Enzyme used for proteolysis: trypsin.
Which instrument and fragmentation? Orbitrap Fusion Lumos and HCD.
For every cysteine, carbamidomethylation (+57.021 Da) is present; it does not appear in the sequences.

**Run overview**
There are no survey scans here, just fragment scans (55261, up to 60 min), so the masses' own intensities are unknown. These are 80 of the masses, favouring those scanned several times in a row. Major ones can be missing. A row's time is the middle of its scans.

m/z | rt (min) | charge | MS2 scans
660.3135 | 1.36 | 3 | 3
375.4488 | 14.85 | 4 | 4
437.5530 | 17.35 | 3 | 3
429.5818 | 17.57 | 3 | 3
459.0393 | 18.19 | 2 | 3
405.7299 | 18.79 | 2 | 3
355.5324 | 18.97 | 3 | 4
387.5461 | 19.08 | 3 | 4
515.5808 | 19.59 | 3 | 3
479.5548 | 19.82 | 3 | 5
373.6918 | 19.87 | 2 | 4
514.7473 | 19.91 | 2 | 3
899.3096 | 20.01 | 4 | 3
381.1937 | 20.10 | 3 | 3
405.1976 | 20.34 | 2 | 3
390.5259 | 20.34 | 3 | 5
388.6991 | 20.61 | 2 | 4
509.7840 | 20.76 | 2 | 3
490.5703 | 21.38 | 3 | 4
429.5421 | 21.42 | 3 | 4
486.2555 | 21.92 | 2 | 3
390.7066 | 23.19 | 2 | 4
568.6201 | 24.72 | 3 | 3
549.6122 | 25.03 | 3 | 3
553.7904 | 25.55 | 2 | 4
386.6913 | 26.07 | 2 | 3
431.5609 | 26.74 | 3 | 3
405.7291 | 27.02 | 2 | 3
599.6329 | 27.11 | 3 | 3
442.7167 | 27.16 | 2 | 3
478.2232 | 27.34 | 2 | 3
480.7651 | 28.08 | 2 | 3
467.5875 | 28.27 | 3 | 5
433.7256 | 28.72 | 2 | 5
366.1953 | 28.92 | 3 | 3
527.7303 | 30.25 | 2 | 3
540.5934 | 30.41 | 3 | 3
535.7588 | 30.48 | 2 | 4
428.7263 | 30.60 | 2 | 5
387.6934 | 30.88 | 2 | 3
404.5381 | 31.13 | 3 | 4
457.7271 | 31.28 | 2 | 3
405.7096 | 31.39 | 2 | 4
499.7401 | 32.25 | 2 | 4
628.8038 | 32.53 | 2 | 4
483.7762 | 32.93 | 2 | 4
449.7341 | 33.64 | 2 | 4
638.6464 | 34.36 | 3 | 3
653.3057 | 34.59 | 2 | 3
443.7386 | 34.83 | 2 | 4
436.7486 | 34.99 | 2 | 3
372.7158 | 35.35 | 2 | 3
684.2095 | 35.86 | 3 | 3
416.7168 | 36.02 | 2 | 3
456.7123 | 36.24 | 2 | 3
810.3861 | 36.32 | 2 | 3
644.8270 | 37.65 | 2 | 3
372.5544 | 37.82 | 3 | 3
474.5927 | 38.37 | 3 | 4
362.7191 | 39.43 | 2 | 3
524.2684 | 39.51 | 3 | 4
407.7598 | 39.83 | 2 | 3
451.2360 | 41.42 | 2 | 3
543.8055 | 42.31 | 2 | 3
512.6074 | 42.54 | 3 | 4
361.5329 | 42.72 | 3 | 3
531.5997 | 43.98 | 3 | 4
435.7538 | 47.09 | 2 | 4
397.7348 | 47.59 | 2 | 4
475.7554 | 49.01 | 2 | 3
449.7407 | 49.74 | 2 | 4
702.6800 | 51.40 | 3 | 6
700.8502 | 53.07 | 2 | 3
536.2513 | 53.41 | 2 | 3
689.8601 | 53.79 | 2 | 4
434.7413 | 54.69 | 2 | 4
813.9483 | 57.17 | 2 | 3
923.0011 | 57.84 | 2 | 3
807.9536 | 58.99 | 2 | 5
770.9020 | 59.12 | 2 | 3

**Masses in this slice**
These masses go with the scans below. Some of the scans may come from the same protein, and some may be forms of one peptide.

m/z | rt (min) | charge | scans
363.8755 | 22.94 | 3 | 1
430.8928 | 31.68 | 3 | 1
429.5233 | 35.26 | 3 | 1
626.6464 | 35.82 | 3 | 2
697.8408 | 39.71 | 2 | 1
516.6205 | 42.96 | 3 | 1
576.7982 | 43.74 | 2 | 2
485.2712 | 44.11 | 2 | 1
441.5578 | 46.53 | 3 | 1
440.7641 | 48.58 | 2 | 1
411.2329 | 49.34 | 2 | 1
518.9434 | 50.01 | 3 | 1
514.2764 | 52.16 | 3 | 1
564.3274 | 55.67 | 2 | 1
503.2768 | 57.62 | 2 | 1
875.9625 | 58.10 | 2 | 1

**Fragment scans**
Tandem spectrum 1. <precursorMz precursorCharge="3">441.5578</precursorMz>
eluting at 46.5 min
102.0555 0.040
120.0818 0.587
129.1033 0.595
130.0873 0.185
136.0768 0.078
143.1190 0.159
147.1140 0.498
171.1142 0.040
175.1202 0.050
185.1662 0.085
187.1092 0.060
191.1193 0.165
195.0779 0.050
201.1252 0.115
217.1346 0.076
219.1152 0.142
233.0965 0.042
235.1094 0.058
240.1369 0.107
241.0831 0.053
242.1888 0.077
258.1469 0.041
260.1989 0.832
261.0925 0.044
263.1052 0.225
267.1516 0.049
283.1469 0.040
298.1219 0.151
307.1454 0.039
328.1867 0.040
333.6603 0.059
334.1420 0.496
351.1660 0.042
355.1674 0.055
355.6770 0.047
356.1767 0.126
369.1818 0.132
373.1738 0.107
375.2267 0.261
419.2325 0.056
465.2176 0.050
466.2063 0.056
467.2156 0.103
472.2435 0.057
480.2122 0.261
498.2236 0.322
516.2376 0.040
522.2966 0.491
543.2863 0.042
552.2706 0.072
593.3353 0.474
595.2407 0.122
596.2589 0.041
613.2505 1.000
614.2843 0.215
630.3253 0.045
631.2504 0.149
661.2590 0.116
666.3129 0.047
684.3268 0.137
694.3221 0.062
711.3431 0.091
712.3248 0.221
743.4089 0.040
Fragment annotation:
- a1, 102.0555
- immonium F, 120.0818
- y1-18, 129.1033
- y1-17, 130.0873
- int(VA-28), 143.1190
- y1, 147.1140
- int(VA), 171.1142
- int(AF-28), 191.1193
- int(AF), 219.1152
- int(FD-28), 235.1094
- int(EK-18), 240.1369
- b2-18, 241.0831
- y2-18, 242.1888
- int(EK), 258.1469
- y2, 260.1989
- int(FD), 263.1052
- int(AFD), 334.1420
- b3-18, 369.1818
- int(KED), 373.1738
- y3, 375.2267
- b8-17(2+), 466.2063
- int(KEDV), 472.2435
- b4-18, 498.2236
- b4, 516.2376
- y4, 522.2966
- y5, 593.3353
- b5-18, 613.2505
- b6-18, 712.3248
Peptide call: EEKEDVAFDIK
P(correct): 99%
Runners-up: none in contention

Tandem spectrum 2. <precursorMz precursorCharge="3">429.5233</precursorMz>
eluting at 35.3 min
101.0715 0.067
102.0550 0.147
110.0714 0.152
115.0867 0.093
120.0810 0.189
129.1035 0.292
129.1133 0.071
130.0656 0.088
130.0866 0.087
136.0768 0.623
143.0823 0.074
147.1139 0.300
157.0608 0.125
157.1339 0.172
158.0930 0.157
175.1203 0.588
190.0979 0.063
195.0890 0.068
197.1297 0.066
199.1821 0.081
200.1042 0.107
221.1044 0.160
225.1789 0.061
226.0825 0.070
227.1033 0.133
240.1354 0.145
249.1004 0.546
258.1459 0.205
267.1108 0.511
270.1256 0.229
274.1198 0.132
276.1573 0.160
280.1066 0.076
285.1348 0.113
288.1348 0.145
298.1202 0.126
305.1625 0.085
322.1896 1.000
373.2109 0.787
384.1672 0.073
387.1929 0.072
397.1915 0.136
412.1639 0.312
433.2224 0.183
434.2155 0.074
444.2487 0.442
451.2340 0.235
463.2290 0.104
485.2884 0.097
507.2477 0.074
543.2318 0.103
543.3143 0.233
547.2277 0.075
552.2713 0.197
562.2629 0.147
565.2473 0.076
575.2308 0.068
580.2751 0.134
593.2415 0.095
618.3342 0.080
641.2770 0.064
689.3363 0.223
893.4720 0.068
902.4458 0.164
Fragment annotation:
- a1, 102.0550
- immonium H, 110.0714
- immonium F, 120.0810
- immonium R, 129.1133
- immonium Y, 136.0768
- y1-17, 158.0930
- y1, 175.1203
- b2-18, 249.1004
- b2, 267.1108
- y2-17, 305.1625
- y2, 322.1896
- b3-18, 412.1639
- y3-18, 433.2224
- y3, 451.2340
- y4-18, 562.2629
- a4, 565.2473
- b4-18, 575.2308
- y4, 580.2751
- b4, 593.2415
Peptide call: EHYYNEEFR
P(correct): 99%
Runners-up: none in contention

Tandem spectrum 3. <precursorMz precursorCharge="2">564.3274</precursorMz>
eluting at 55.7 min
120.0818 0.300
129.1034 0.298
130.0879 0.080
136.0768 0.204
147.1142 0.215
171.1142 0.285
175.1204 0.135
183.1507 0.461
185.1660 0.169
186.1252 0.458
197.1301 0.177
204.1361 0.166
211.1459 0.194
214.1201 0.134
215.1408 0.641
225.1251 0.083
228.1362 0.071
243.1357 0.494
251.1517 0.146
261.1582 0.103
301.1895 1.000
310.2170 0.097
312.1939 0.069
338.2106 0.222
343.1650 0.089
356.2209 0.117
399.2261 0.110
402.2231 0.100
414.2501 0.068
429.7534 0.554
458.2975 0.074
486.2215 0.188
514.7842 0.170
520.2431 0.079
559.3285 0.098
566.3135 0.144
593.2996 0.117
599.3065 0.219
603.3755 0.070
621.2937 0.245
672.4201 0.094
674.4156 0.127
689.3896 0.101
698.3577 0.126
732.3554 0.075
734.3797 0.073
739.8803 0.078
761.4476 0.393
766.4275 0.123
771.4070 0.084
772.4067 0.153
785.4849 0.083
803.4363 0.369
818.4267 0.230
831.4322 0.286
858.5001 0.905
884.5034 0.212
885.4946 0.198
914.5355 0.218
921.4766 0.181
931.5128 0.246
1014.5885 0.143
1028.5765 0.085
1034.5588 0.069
Fragment annotation:
- y1-18, 129.1034
- y1-17, 130.0879
- y1, 147.1142
- a2, 186.1252
- b2, 214.1201
- y2, 261.1582
- b3, 343.1650
- y5, 559.3285
- y6, 672.4201
- y7, 785.4849
- y8, 914.5355
Peptide call: NVELINLANK
P(correct): 90%
Runners-up: none in contention

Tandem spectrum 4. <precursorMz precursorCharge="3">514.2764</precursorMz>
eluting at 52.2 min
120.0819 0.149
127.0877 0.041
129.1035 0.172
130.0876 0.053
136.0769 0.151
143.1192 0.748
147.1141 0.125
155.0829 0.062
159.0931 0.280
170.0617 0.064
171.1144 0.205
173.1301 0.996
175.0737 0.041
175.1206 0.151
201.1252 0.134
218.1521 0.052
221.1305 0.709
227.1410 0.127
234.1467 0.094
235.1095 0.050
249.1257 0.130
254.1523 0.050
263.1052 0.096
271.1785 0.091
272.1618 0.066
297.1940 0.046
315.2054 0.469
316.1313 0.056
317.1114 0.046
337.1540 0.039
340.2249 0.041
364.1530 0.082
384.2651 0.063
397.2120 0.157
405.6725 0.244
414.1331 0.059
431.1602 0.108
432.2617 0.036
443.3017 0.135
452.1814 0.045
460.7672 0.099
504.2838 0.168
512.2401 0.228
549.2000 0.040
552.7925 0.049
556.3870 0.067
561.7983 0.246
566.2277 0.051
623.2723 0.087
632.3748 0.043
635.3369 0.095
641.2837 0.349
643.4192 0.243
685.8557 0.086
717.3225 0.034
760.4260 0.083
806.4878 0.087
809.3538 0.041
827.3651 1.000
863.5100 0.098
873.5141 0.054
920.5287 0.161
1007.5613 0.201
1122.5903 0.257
Fragment annotation:
- immonium F, 120.0819
- y1-18, 129.1035
- y1-17, 130.0876
- immonium Y, 136.0769
- a2, 143.1192
- y1, 147.1141
- b2, 171.1144
- y2-17, 201.1252
- y2, 218.1521
- int(TF-28), 221.1305
- int(FD-28), 235.1095
- int(TF), 249.1257
- b3-18, 254.1523
- int(FD), 263.1052
- b3, 272.1618
- y3-18, 297.1940
- y3, 315.2054
- int(DSGG), 317.1114
- int(TFD), 364.1530
- y8(2+), 432.2617
- y4, 443.3017
- y9(2+), 460.7672
- y10(2+), 504.2838
- y11-18(2+), 552.7925
- y5, 556.3870
- y11(2+), 561.7983
- y12(2+), 635.3369
- y6, 643.4192
- y13(2+), 685.8557
- b8-18, 717.3225
- y7, 806.4878
- y8, 863.5100
- y9, 920.5287
- y10, 1007.5613
- y11, 1122.5903
Peptide call: GITFDSGGYSLKPAK
P(correct): 99%
Runners-up: none in contention

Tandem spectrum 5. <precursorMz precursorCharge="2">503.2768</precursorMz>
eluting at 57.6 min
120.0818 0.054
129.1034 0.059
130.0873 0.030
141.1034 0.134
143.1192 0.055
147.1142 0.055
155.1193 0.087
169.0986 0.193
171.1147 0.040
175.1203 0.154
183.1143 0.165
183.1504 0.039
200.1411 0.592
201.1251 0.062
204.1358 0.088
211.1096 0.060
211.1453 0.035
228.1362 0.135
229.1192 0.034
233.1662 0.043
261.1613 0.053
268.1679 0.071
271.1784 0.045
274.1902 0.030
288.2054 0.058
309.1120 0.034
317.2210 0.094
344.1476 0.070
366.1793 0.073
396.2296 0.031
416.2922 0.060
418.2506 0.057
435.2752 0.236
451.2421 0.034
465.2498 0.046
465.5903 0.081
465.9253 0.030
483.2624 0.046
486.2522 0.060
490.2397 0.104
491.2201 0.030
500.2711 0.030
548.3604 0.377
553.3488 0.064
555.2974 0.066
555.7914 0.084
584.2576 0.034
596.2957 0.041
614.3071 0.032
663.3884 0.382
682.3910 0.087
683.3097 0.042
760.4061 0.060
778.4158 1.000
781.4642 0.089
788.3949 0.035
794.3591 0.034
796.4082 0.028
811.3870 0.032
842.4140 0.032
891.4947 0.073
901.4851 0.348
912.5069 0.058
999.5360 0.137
Fragment annotation:
- immonium F, 120.0818
- y1, 175.1203
- a2, 200.1411
- int(LD-28), 201.1251
- b2-17, 211.1096
- b2, 228.1362
- int(LD), 229.1192
- int(IF-28), 233.1662
- int(IF), 261.1613
- y2-17, 271.1784
- y2, 288.2054
- int(LDD), 344.1476
- y3-17, 418.2506
- y3, 435.2752
- int(DDIF), 491.2201
- y4, 548.3604
- y5, 663.3884
- y6-18, 760.4061
- y6, 778.4158
- y7, 891.4947
Peptide call: NLDDIFLR
P(correct): 99%
Runners-up: none in contention
Likely interfering peptide: IPAVQSMVEHVLGK (3+), giving y1 147.1142, y2 204.1358, b2 211.1453, y3 317.2210, y4 416.2922, y5 553.3488, y6 682.3910, y7 781.4642, y8 912.5069, y9 999.5360

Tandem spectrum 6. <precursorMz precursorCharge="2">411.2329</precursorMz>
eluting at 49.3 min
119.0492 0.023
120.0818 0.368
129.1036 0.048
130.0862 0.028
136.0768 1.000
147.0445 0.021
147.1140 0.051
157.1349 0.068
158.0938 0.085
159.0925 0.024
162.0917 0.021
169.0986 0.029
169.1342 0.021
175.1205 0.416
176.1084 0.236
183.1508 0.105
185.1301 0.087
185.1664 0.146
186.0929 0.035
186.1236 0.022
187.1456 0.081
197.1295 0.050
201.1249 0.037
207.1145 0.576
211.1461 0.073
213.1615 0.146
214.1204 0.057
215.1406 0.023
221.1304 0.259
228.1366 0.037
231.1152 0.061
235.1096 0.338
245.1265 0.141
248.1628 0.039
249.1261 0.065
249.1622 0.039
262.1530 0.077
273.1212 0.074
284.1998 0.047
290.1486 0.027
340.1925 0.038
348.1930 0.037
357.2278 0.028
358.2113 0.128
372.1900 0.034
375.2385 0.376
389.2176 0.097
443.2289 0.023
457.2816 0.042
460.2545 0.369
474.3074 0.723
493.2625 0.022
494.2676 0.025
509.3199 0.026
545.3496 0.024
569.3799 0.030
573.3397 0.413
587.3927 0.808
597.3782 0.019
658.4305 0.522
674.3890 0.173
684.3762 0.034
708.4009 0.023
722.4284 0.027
Fragment annotation:
- immonium F, 120.0818
- y1-17, 158.0938
- y1, 175.1205
- a2, 221.1304
- b2-18, 231.1152
- b2, 249.1261
- y2-17, 273.1212
- int(IAV), 284.1998
- y2, 290.1486
- y3-17, 372.1900
- y3, 389.2176
- y4-17, 443.2289
- y4, 460.2545
- y5, 573.3397
- y6, 674.3890
Peptide call: FTIAVDR
P(correct): 99%
Runners-up: none in contention

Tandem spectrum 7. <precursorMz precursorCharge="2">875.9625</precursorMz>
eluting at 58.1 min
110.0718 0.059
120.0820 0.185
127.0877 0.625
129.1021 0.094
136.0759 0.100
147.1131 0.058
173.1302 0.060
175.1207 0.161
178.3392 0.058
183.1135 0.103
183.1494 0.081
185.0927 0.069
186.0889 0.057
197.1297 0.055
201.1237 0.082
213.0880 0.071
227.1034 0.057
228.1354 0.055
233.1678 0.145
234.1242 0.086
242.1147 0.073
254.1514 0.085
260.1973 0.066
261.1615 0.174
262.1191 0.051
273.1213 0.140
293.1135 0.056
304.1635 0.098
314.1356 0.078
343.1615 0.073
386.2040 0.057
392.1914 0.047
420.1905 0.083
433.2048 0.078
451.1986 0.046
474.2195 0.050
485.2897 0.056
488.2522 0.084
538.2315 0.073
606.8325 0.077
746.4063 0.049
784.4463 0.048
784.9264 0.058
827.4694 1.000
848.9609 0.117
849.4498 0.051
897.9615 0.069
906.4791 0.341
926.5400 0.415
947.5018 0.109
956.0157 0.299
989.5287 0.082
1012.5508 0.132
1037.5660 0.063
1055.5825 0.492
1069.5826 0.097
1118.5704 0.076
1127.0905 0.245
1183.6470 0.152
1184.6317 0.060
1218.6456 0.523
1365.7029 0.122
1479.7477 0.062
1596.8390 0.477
Fragment annotation:
- immonium F, 120.0820
- immonium Y, 136.0759
- a2, 173.1302
- y1, 175.1207
- b2-18, 183.1135
- int(AN), 186.0889
- int(VP), 197.1297
- b2, 201.1237
- int(NF-28), 234.1242
- b3-18, 254.1514
- int(NF), 262.1191
- int(SAN), 273.1213
- int(YE), 293.1135
- y2, 304.1635
- b4, 386.2040
- int(SANF), 420.1905
- y3, 433.2048
- y7, 827.4694
- y8, 926.5400
- y9-18, 1037.5660
- y9, 1055.5825
- y10, 1218.6456
- y11, 1365.7029
- y12, 1479.7477
Peptide call: ISANFYEVPLAIEER
P(correct): 99%
Runners-up: none in contention

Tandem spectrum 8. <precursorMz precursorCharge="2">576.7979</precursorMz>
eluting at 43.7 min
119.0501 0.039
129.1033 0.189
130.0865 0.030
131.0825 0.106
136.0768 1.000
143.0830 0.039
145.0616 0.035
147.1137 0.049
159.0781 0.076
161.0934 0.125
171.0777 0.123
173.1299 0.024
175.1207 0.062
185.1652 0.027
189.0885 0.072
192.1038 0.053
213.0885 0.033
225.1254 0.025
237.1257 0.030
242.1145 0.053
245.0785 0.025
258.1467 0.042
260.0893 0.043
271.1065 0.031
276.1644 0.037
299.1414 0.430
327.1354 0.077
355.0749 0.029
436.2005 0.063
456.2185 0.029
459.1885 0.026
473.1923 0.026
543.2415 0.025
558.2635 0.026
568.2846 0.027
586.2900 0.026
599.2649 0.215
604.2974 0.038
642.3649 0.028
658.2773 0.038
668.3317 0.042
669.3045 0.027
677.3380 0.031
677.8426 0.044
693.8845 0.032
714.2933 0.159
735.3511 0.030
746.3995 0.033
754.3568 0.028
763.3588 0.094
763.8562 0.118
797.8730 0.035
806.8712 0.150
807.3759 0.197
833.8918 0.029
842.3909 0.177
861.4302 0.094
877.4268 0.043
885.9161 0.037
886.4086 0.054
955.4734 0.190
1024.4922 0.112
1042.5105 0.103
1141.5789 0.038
Fragment annotation:
- y1-18, 129.1033
- y1-17, 130.0865
- immonium Y, 136.0768
- y1, 147.1137
- y2-18, 258.1467
- int(DLDE), 473.1923
- p-17(2+), 568.2846
- y6, 746.3995
- y7, 861.4302
- b7, 877.4268
- y8, 1024.4922
Peptide call: KYDLDEIEK
P(correct): 99%
Runners-up: none in contention

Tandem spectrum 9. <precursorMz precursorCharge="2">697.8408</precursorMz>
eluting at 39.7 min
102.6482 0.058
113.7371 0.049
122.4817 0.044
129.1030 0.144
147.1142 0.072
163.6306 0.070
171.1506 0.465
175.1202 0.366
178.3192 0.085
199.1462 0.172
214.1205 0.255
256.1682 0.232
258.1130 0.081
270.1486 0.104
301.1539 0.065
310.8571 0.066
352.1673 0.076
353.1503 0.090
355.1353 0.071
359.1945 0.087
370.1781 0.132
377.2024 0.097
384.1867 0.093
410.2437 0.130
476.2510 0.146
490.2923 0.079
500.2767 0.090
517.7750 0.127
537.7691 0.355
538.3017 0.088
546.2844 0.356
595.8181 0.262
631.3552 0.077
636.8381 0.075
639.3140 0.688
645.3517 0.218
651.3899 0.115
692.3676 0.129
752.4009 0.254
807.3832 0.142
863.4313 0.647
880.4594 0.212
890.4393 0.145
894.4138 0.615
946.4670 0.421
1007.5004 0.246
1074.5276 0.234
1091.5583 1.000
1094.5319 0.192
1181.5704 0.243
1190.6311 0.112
Fragment annotation:
- y1-18, 129.1030
- y1, 147.1142
- b2, 214.1205
- b3, 301.1539
- y3-18, 359.1945
- b4-18, 370.1781
- y3, 377.2024
- y4, 490.2923
- y7, 807.3832
- y8, 894.4138
- y9, 1007.5004
- y10, 1094.5319
- y11, 1181.5704
Peptide call: VNSSISDSDIETK
P(correct): 99%
Runners-up: none in contention

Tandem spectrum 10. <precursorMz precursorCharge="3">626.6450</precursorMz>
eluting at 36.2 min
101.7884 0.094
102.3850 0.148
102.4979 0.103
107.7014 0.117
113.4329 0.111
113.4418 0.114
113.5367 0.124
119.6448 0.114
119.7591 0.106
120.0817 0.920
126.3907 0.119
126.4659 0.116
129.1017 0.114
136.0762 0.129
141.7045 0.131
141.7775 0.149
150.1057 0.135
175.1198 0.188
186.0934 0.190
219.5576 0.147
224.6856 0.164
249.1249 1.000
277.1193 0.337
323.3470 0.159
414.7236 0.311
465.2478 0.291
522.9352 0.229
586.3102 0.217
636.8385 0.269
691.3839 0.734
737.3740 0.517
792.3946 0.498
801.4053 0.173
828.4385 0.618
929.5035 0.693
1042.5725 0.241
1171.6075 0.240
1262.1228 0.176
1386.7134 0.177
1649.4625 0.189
Fragment annotation:
- immonium F, 120.0817
- y1, 175.1198
- a2, 249.1249
- b2, 277.1193
- y8(2+), 414.7236
- y9(2+), 465.2478
- y11(2+), 586.3102
- y12(2+), 636.8385
- y7, 691.3839
- y14(2+), 737.3740
- y15-18(2+), 792.3946
- y15(2+), 801.4053
- y8, 828.4385
- y9, 929.5035
- y10, 1042.5725
- y11, 1171.6075
- y13, 1386.7134
Peptide call: FEQSNTEITHSGTATVR
P(correct): 99%
Runners-up: none in contention

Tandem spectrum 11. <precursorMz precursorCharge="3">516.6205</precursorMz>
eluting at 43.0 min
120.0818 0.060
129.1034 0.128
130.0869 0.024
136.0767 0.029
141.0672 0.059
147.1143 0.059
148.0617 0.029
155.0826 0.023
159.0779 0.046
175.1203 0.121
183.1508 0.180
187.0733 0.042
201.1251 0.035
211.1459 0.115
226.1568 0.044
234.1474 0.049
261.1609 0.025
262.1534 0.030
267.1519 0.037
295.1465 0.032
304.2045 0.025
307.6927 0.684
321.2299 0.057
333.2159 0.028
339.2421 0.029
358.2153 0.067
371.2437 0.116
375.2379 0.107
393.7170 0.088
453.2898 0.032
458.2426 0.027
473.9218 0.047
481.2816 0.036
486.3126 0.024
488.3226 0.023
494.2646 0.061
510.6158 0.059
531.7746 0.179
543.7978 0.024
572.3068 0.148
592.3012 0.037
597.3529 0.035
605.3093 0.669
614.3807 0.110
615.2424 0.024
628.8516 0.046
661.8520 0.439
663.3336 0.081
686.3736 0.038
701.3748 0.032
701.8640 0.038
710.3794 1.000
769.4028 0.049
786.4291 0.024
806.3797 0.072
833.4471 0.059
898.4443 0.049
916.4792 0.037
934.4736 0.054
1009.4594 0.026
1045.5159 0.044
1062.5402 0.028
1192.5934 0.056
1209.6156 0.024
Fragment annotation:
- immonium F, 120.0818
- int(EG-28), 159.0779
- y1, 175.1203
- int(PI-28), 183.1508
- int(EG), 187.0733
- int(PI), 211.1459
- b2, 226.1568
- int(IF), 261.1609
- int(FF-28), 267.1519
- int(FF), 295.1465
- y5(2+), 307.6927
- b3-18, 321.2299
- b3, 339.2421
- int(PIF), 358.2153
- y3, 371.2437
- y7(2+), 393.7170
- y8(2+), 458.2426
- y12(3+), 473.9218
- b4, 486.3126
- p-18(3+), 510.6158
- y9(2+), 531.7746
- y5-17, 597.3529
- y10(2+), 605.3093
- y5, 614.3807
- y11(2+), 661.8520
- y12-18(2+), 701.3748
- y12-17(2+), 701.8640
- y12(2+), 710.3794
- y7-17, 769.4028
- y7, 786.4291
- y8-17, 898.4443
- b8, 934.4736
- y9-17, 1045.5159
- y9, 1062.5402
- y10-17, 1192.5934
- y10, 1209.6156
Peptide call: KPIFFEGDSRPVR
P(correct): 99%
Runners-up: none in contention

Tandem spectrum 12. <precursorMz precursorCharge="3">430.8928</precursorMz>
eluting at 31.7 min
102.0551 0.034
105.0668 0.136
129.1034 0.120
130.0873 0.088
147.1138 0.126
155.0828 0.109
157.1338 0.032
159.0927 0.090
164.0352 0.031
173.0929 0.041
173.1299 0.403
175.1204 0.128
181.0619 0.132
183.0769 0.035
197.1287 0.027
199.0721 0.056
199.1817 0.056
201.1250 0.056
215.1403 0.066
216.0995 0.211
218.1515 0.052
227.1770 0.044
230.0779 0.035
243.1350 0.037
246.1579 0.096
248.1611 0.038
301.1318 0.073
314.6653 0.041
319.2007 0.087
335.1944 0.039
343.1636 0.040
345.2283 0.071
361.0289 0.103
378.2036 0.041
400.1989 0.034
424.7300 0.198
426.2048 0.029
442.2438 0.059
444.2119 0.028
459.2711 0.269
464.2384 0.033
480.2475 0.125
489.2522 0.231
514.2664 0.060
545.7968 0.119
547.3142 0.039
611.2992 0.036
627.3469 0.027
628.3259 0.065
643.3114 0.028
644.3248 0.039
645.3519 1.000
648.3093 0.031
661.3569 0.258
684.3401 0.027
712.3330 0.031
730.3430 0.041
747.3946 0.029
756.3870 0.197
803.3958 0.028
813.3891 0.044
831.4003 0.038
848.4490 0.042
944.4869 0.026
Fragment annotation:
- a1, 102.0551
- y1-18, 129.1034
- y1-17, 130.0873
- y1, 147.1138
- a2, 173.0929
- b2-18, 183.0769
- y2, 248.1611
- y3, 335.1944
- y7(2+), 424.7300
- y4, 464.2384
- y8-18(2+), 480.2475
- y8(2+), 489.2522
- int(ELRD), 514.2664
- y9(2+), 545.7968
- y7, 848.4490
Peptide call: EALELRDESTK
P(correct): 99%
Runners-up: none in contention

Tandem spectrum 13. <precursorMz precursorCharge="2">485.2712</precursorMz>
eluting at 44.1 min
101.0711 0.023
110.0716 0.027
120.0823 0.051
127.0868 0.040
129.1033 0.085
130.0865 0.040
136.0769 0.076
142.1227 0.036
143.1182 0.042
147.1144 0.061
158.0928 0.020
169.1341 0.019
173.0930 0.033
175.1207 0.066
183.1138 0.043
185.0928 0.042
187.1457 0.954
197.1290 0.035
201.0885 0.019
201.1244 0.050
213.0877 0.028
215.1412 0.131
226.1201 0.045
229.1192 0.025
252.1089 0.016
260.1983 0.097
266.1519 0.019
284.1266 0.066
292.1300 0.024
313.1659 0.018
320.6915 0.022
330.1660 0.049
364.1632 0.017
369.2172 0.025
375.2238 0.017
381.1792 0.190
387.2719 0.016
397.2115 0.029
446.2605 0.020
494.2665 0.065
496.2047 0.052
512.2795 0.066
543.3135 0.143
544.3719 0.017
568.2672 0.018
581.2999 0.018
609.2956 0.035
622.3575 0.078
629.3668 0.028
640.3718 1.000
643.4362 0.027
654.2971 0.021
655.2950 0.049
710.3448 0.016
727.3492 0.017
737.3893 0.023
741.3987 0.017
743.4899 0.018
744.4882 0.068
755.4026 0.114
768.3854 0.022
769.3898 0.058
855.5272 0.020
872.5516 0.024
Fragment annotation:
- y1-18, 129.1033
- y1-17, 130.0865
- y1, 147.1144
- int(DP-28), 185.0928
- a2, 187.1457
- b2-18, 197.1290
- int(ID-28), 201.1244
- int(DP), 213.0877
- b2, 215.1412
- int(ID), 229.1192
- y2, 260.1983
- int(PPA), 266.1519
- int(PAD), 284.1266
- y6(2+), 320.6915
- b3, 330.1660
- y3, 375.2238
- int(DPPA), 381.1792
- int(PADI), 397.2115
- y4, 446.2605
- int(PPADI), 494.2665
- y5, 543.3135
- y6-18, 622.3575
- y6, 640.3718
- b7, 710.3448
- y7-18, 737.3893
- y7, 755.4026
Peptide call: TIDPPADIK
P(correct): 99%
Runners-up: none in contention

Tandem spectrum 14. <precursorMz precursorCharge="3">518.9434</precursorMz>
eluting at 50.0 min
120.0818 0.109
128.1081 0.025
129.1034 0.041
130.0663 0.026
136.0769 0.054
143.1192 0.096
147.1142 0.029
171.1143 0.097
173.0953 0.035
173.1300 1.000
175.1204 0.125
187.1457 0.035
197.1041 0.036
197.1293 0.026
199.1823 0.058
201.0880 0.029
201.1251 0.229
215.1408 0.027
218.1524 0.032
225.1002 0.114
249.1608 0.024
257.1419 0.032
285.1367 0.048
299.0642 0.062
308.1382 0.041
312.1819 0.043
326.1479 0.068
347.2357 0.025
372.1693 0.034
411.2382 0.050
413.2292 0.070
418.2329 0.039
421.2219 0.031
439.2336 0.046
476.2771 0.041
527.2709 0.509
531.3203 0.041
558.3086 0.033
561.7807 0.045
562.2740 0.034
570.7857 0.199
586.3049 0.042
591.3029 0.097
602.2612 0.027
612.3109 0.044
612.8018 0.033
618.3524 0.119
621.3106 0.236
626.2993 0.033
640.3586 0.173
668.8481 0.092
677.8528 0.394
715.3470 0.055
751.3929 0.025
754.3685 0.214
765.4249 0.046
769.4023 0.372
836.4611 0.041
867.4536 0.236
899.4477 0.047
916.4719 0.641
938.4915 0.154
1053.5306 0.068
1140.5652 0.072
Fragment annotation:
- immonium F, 120.0818
- a2, 173.1300
- y1, 175.1204
- int(LT-28), 187.1457
- int(SH-28), 197.1041
- int(LT-18), 197.1293
- b2, 201.1251
- int(LT), 215.1408
- int(SH), 225.1002
- int(HF-28), 257.1419
- int(HF), 285.1367
- int(TSH-18), 308.1382
- y2, 312.1819
- int(TSH), 326.1479
- int(SHF), 372.1693
- y3, 413.2292
- int(LTSH), 439.2336
- y4, 527.2709
- y9-18(2+), 561.7807
- y9-17(2+), 562.2740
- y9(2+), 570.7857
- y10-18(2+), 612.3109
- y10-17(2+), 612.8018
- y10(2+), 621.3106
- y5, 640.3586
- y11-18(2+), 668.8481
- y11(2+), 677.8528
- y6-18, 751.3929
- y6, 769.4023
- y7-17, 899.4477
- y7, 916.4719
- y8, 1053.5306
- y9, 1140.5652
Peptide call: SLLTSHFEINTHR
P(correct): 99%
Runners-up: none in contention
Likely interfering peptide: VALYDESLK (2+), giving y1 147.1142, b2 171.1143, y4 476.2771, y5 591.3029, y6 754.3685, y7 867.4536, y8 938.4915

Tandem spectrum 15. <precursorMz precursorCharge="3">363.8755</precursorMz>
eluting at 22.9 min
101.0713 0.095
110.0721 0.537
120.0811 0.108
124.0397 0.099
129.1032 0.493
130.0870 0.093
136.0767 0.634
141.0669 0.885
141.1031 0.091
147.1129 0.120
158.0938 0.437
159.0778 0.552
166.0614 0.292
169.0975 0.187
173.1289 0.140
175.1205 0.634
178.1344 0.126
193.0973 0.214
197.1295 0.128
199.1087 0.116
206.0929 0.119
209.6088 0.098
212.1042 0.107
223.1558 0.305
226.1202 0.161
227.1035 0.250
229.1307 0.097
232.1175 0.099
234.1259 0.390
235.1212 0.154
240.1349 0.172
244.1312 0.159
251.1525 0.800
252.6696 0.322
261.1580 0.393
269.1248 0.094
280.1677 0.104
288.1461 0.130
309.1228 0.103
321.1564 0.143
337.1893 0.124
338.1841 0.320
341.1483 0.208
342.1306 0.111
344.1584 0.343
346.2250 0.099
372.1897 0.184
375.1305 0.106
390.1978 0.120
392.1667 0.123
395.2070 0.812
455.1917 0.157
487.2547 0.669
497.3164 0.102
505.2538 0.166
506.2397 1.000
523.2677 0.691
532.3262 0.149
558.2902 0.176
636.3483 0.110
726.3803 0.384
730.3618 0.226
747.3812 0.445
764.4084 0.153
Fragment annotation:
- immonium H, 110.0721
- y1-18, 129.1032
- y1-17, 130.0870
- y1, 147.1129
- y4-18(2+), 235.1212
- y4(2+), 244.1312
- y2, 261.1580
- b3-18, 346.2250
- y3-18, 372.1897
- y3, 390.1978
- y4, 487.2547
- b5, 532.3262
- y5, 558.2902
- y7, 726.3803
Peptide call: LLHPAAPENK
P(correct): 98%
Runners-up: none in contention

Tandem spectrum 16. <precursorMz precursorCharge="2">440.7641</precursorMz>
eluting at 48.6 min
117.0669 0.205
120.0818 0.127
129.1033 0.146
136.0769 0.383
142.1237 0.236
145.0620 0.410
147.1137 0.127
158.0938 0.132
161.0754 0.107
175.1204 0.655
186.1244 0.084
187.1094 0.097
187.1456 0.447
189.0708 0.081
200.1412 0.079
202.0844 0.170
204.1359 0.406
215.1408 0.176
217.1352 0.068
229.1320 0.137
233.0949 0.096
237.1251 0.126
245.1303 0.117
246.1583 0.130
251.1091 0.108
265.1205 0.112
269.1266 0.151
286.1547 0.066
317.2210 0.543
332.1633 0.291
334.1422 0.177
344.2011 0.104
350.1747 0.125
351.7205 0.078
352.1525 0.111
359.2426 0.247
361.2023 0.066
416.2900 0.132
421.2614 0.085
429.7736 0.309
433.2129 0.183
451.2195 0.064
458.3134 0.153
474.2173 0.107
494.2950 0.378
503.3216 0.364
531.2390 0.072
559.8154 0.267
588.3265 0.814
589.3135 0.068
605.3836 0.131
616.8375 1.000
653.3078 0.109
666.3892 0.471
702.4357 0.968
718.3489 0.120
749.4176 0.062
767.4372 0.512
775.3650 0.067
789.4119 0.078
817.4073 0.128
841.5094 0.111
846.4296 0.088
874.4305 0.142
Fragment annotation:
- y1-18, 129.1033
- immonium Y, 136.0769
- y1, 147.1137
- y2-18, 186.1244
- y2-17, 187.1094
- a2, 187.1456
- y2, 204.1359
- b2, 215.1408
- y3, 317.2210
- int(YSV-18), 332.1633
- int(TYS-18), 334.1422
- int(YSV), 350.1747
- int(TYS), 352.1525
- y4, 416.2900
- int(TYSV), 451.2195
- y5, 503.3216
- y6, 666.3892
- y7, 767.4372
Peptide call: ITYSVLGK
P(correct): 99%
Runners-up: none in contention
Likely interfering peptide: SGGMERPFVLAR (3+), giving b2 145.0620, y1 175.1204, b3 202.0844, y2 246.1583, y3 359.2426, y4 458.3134, y5 605.3836, y6 702.4357

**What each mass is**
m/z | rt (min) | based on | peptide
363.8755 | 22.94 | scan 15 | LLHPAAPENK
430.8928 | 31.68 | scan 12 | EALELRDESTK
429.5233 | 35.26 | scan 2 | EHYYNEEFR
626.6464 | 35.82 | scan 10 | FEQSNTEITHSGTATVR
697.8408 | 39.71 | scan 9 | VNSSISDSDIETK
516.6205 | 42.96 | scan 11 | KPIFFEGDSRPVR
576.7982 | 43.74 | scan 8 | KYDLDEIEK
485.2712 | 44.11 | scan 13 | TIDPPADIK
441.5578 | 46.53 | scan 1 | EEKEDVAFDIK
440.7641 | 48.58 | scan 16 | ITYSVLGK
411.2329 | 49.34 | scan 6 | FTIAVDR
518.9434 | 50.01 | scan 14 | SLLTSHFEINTHR
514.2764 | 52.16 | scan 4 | GITFDSGGYSLKPAK
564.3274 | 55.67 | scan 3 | NVELINLANK
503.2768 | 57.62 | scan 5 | NLDDIFLR
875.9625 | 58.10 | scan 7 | ISANFYEVPLAIEER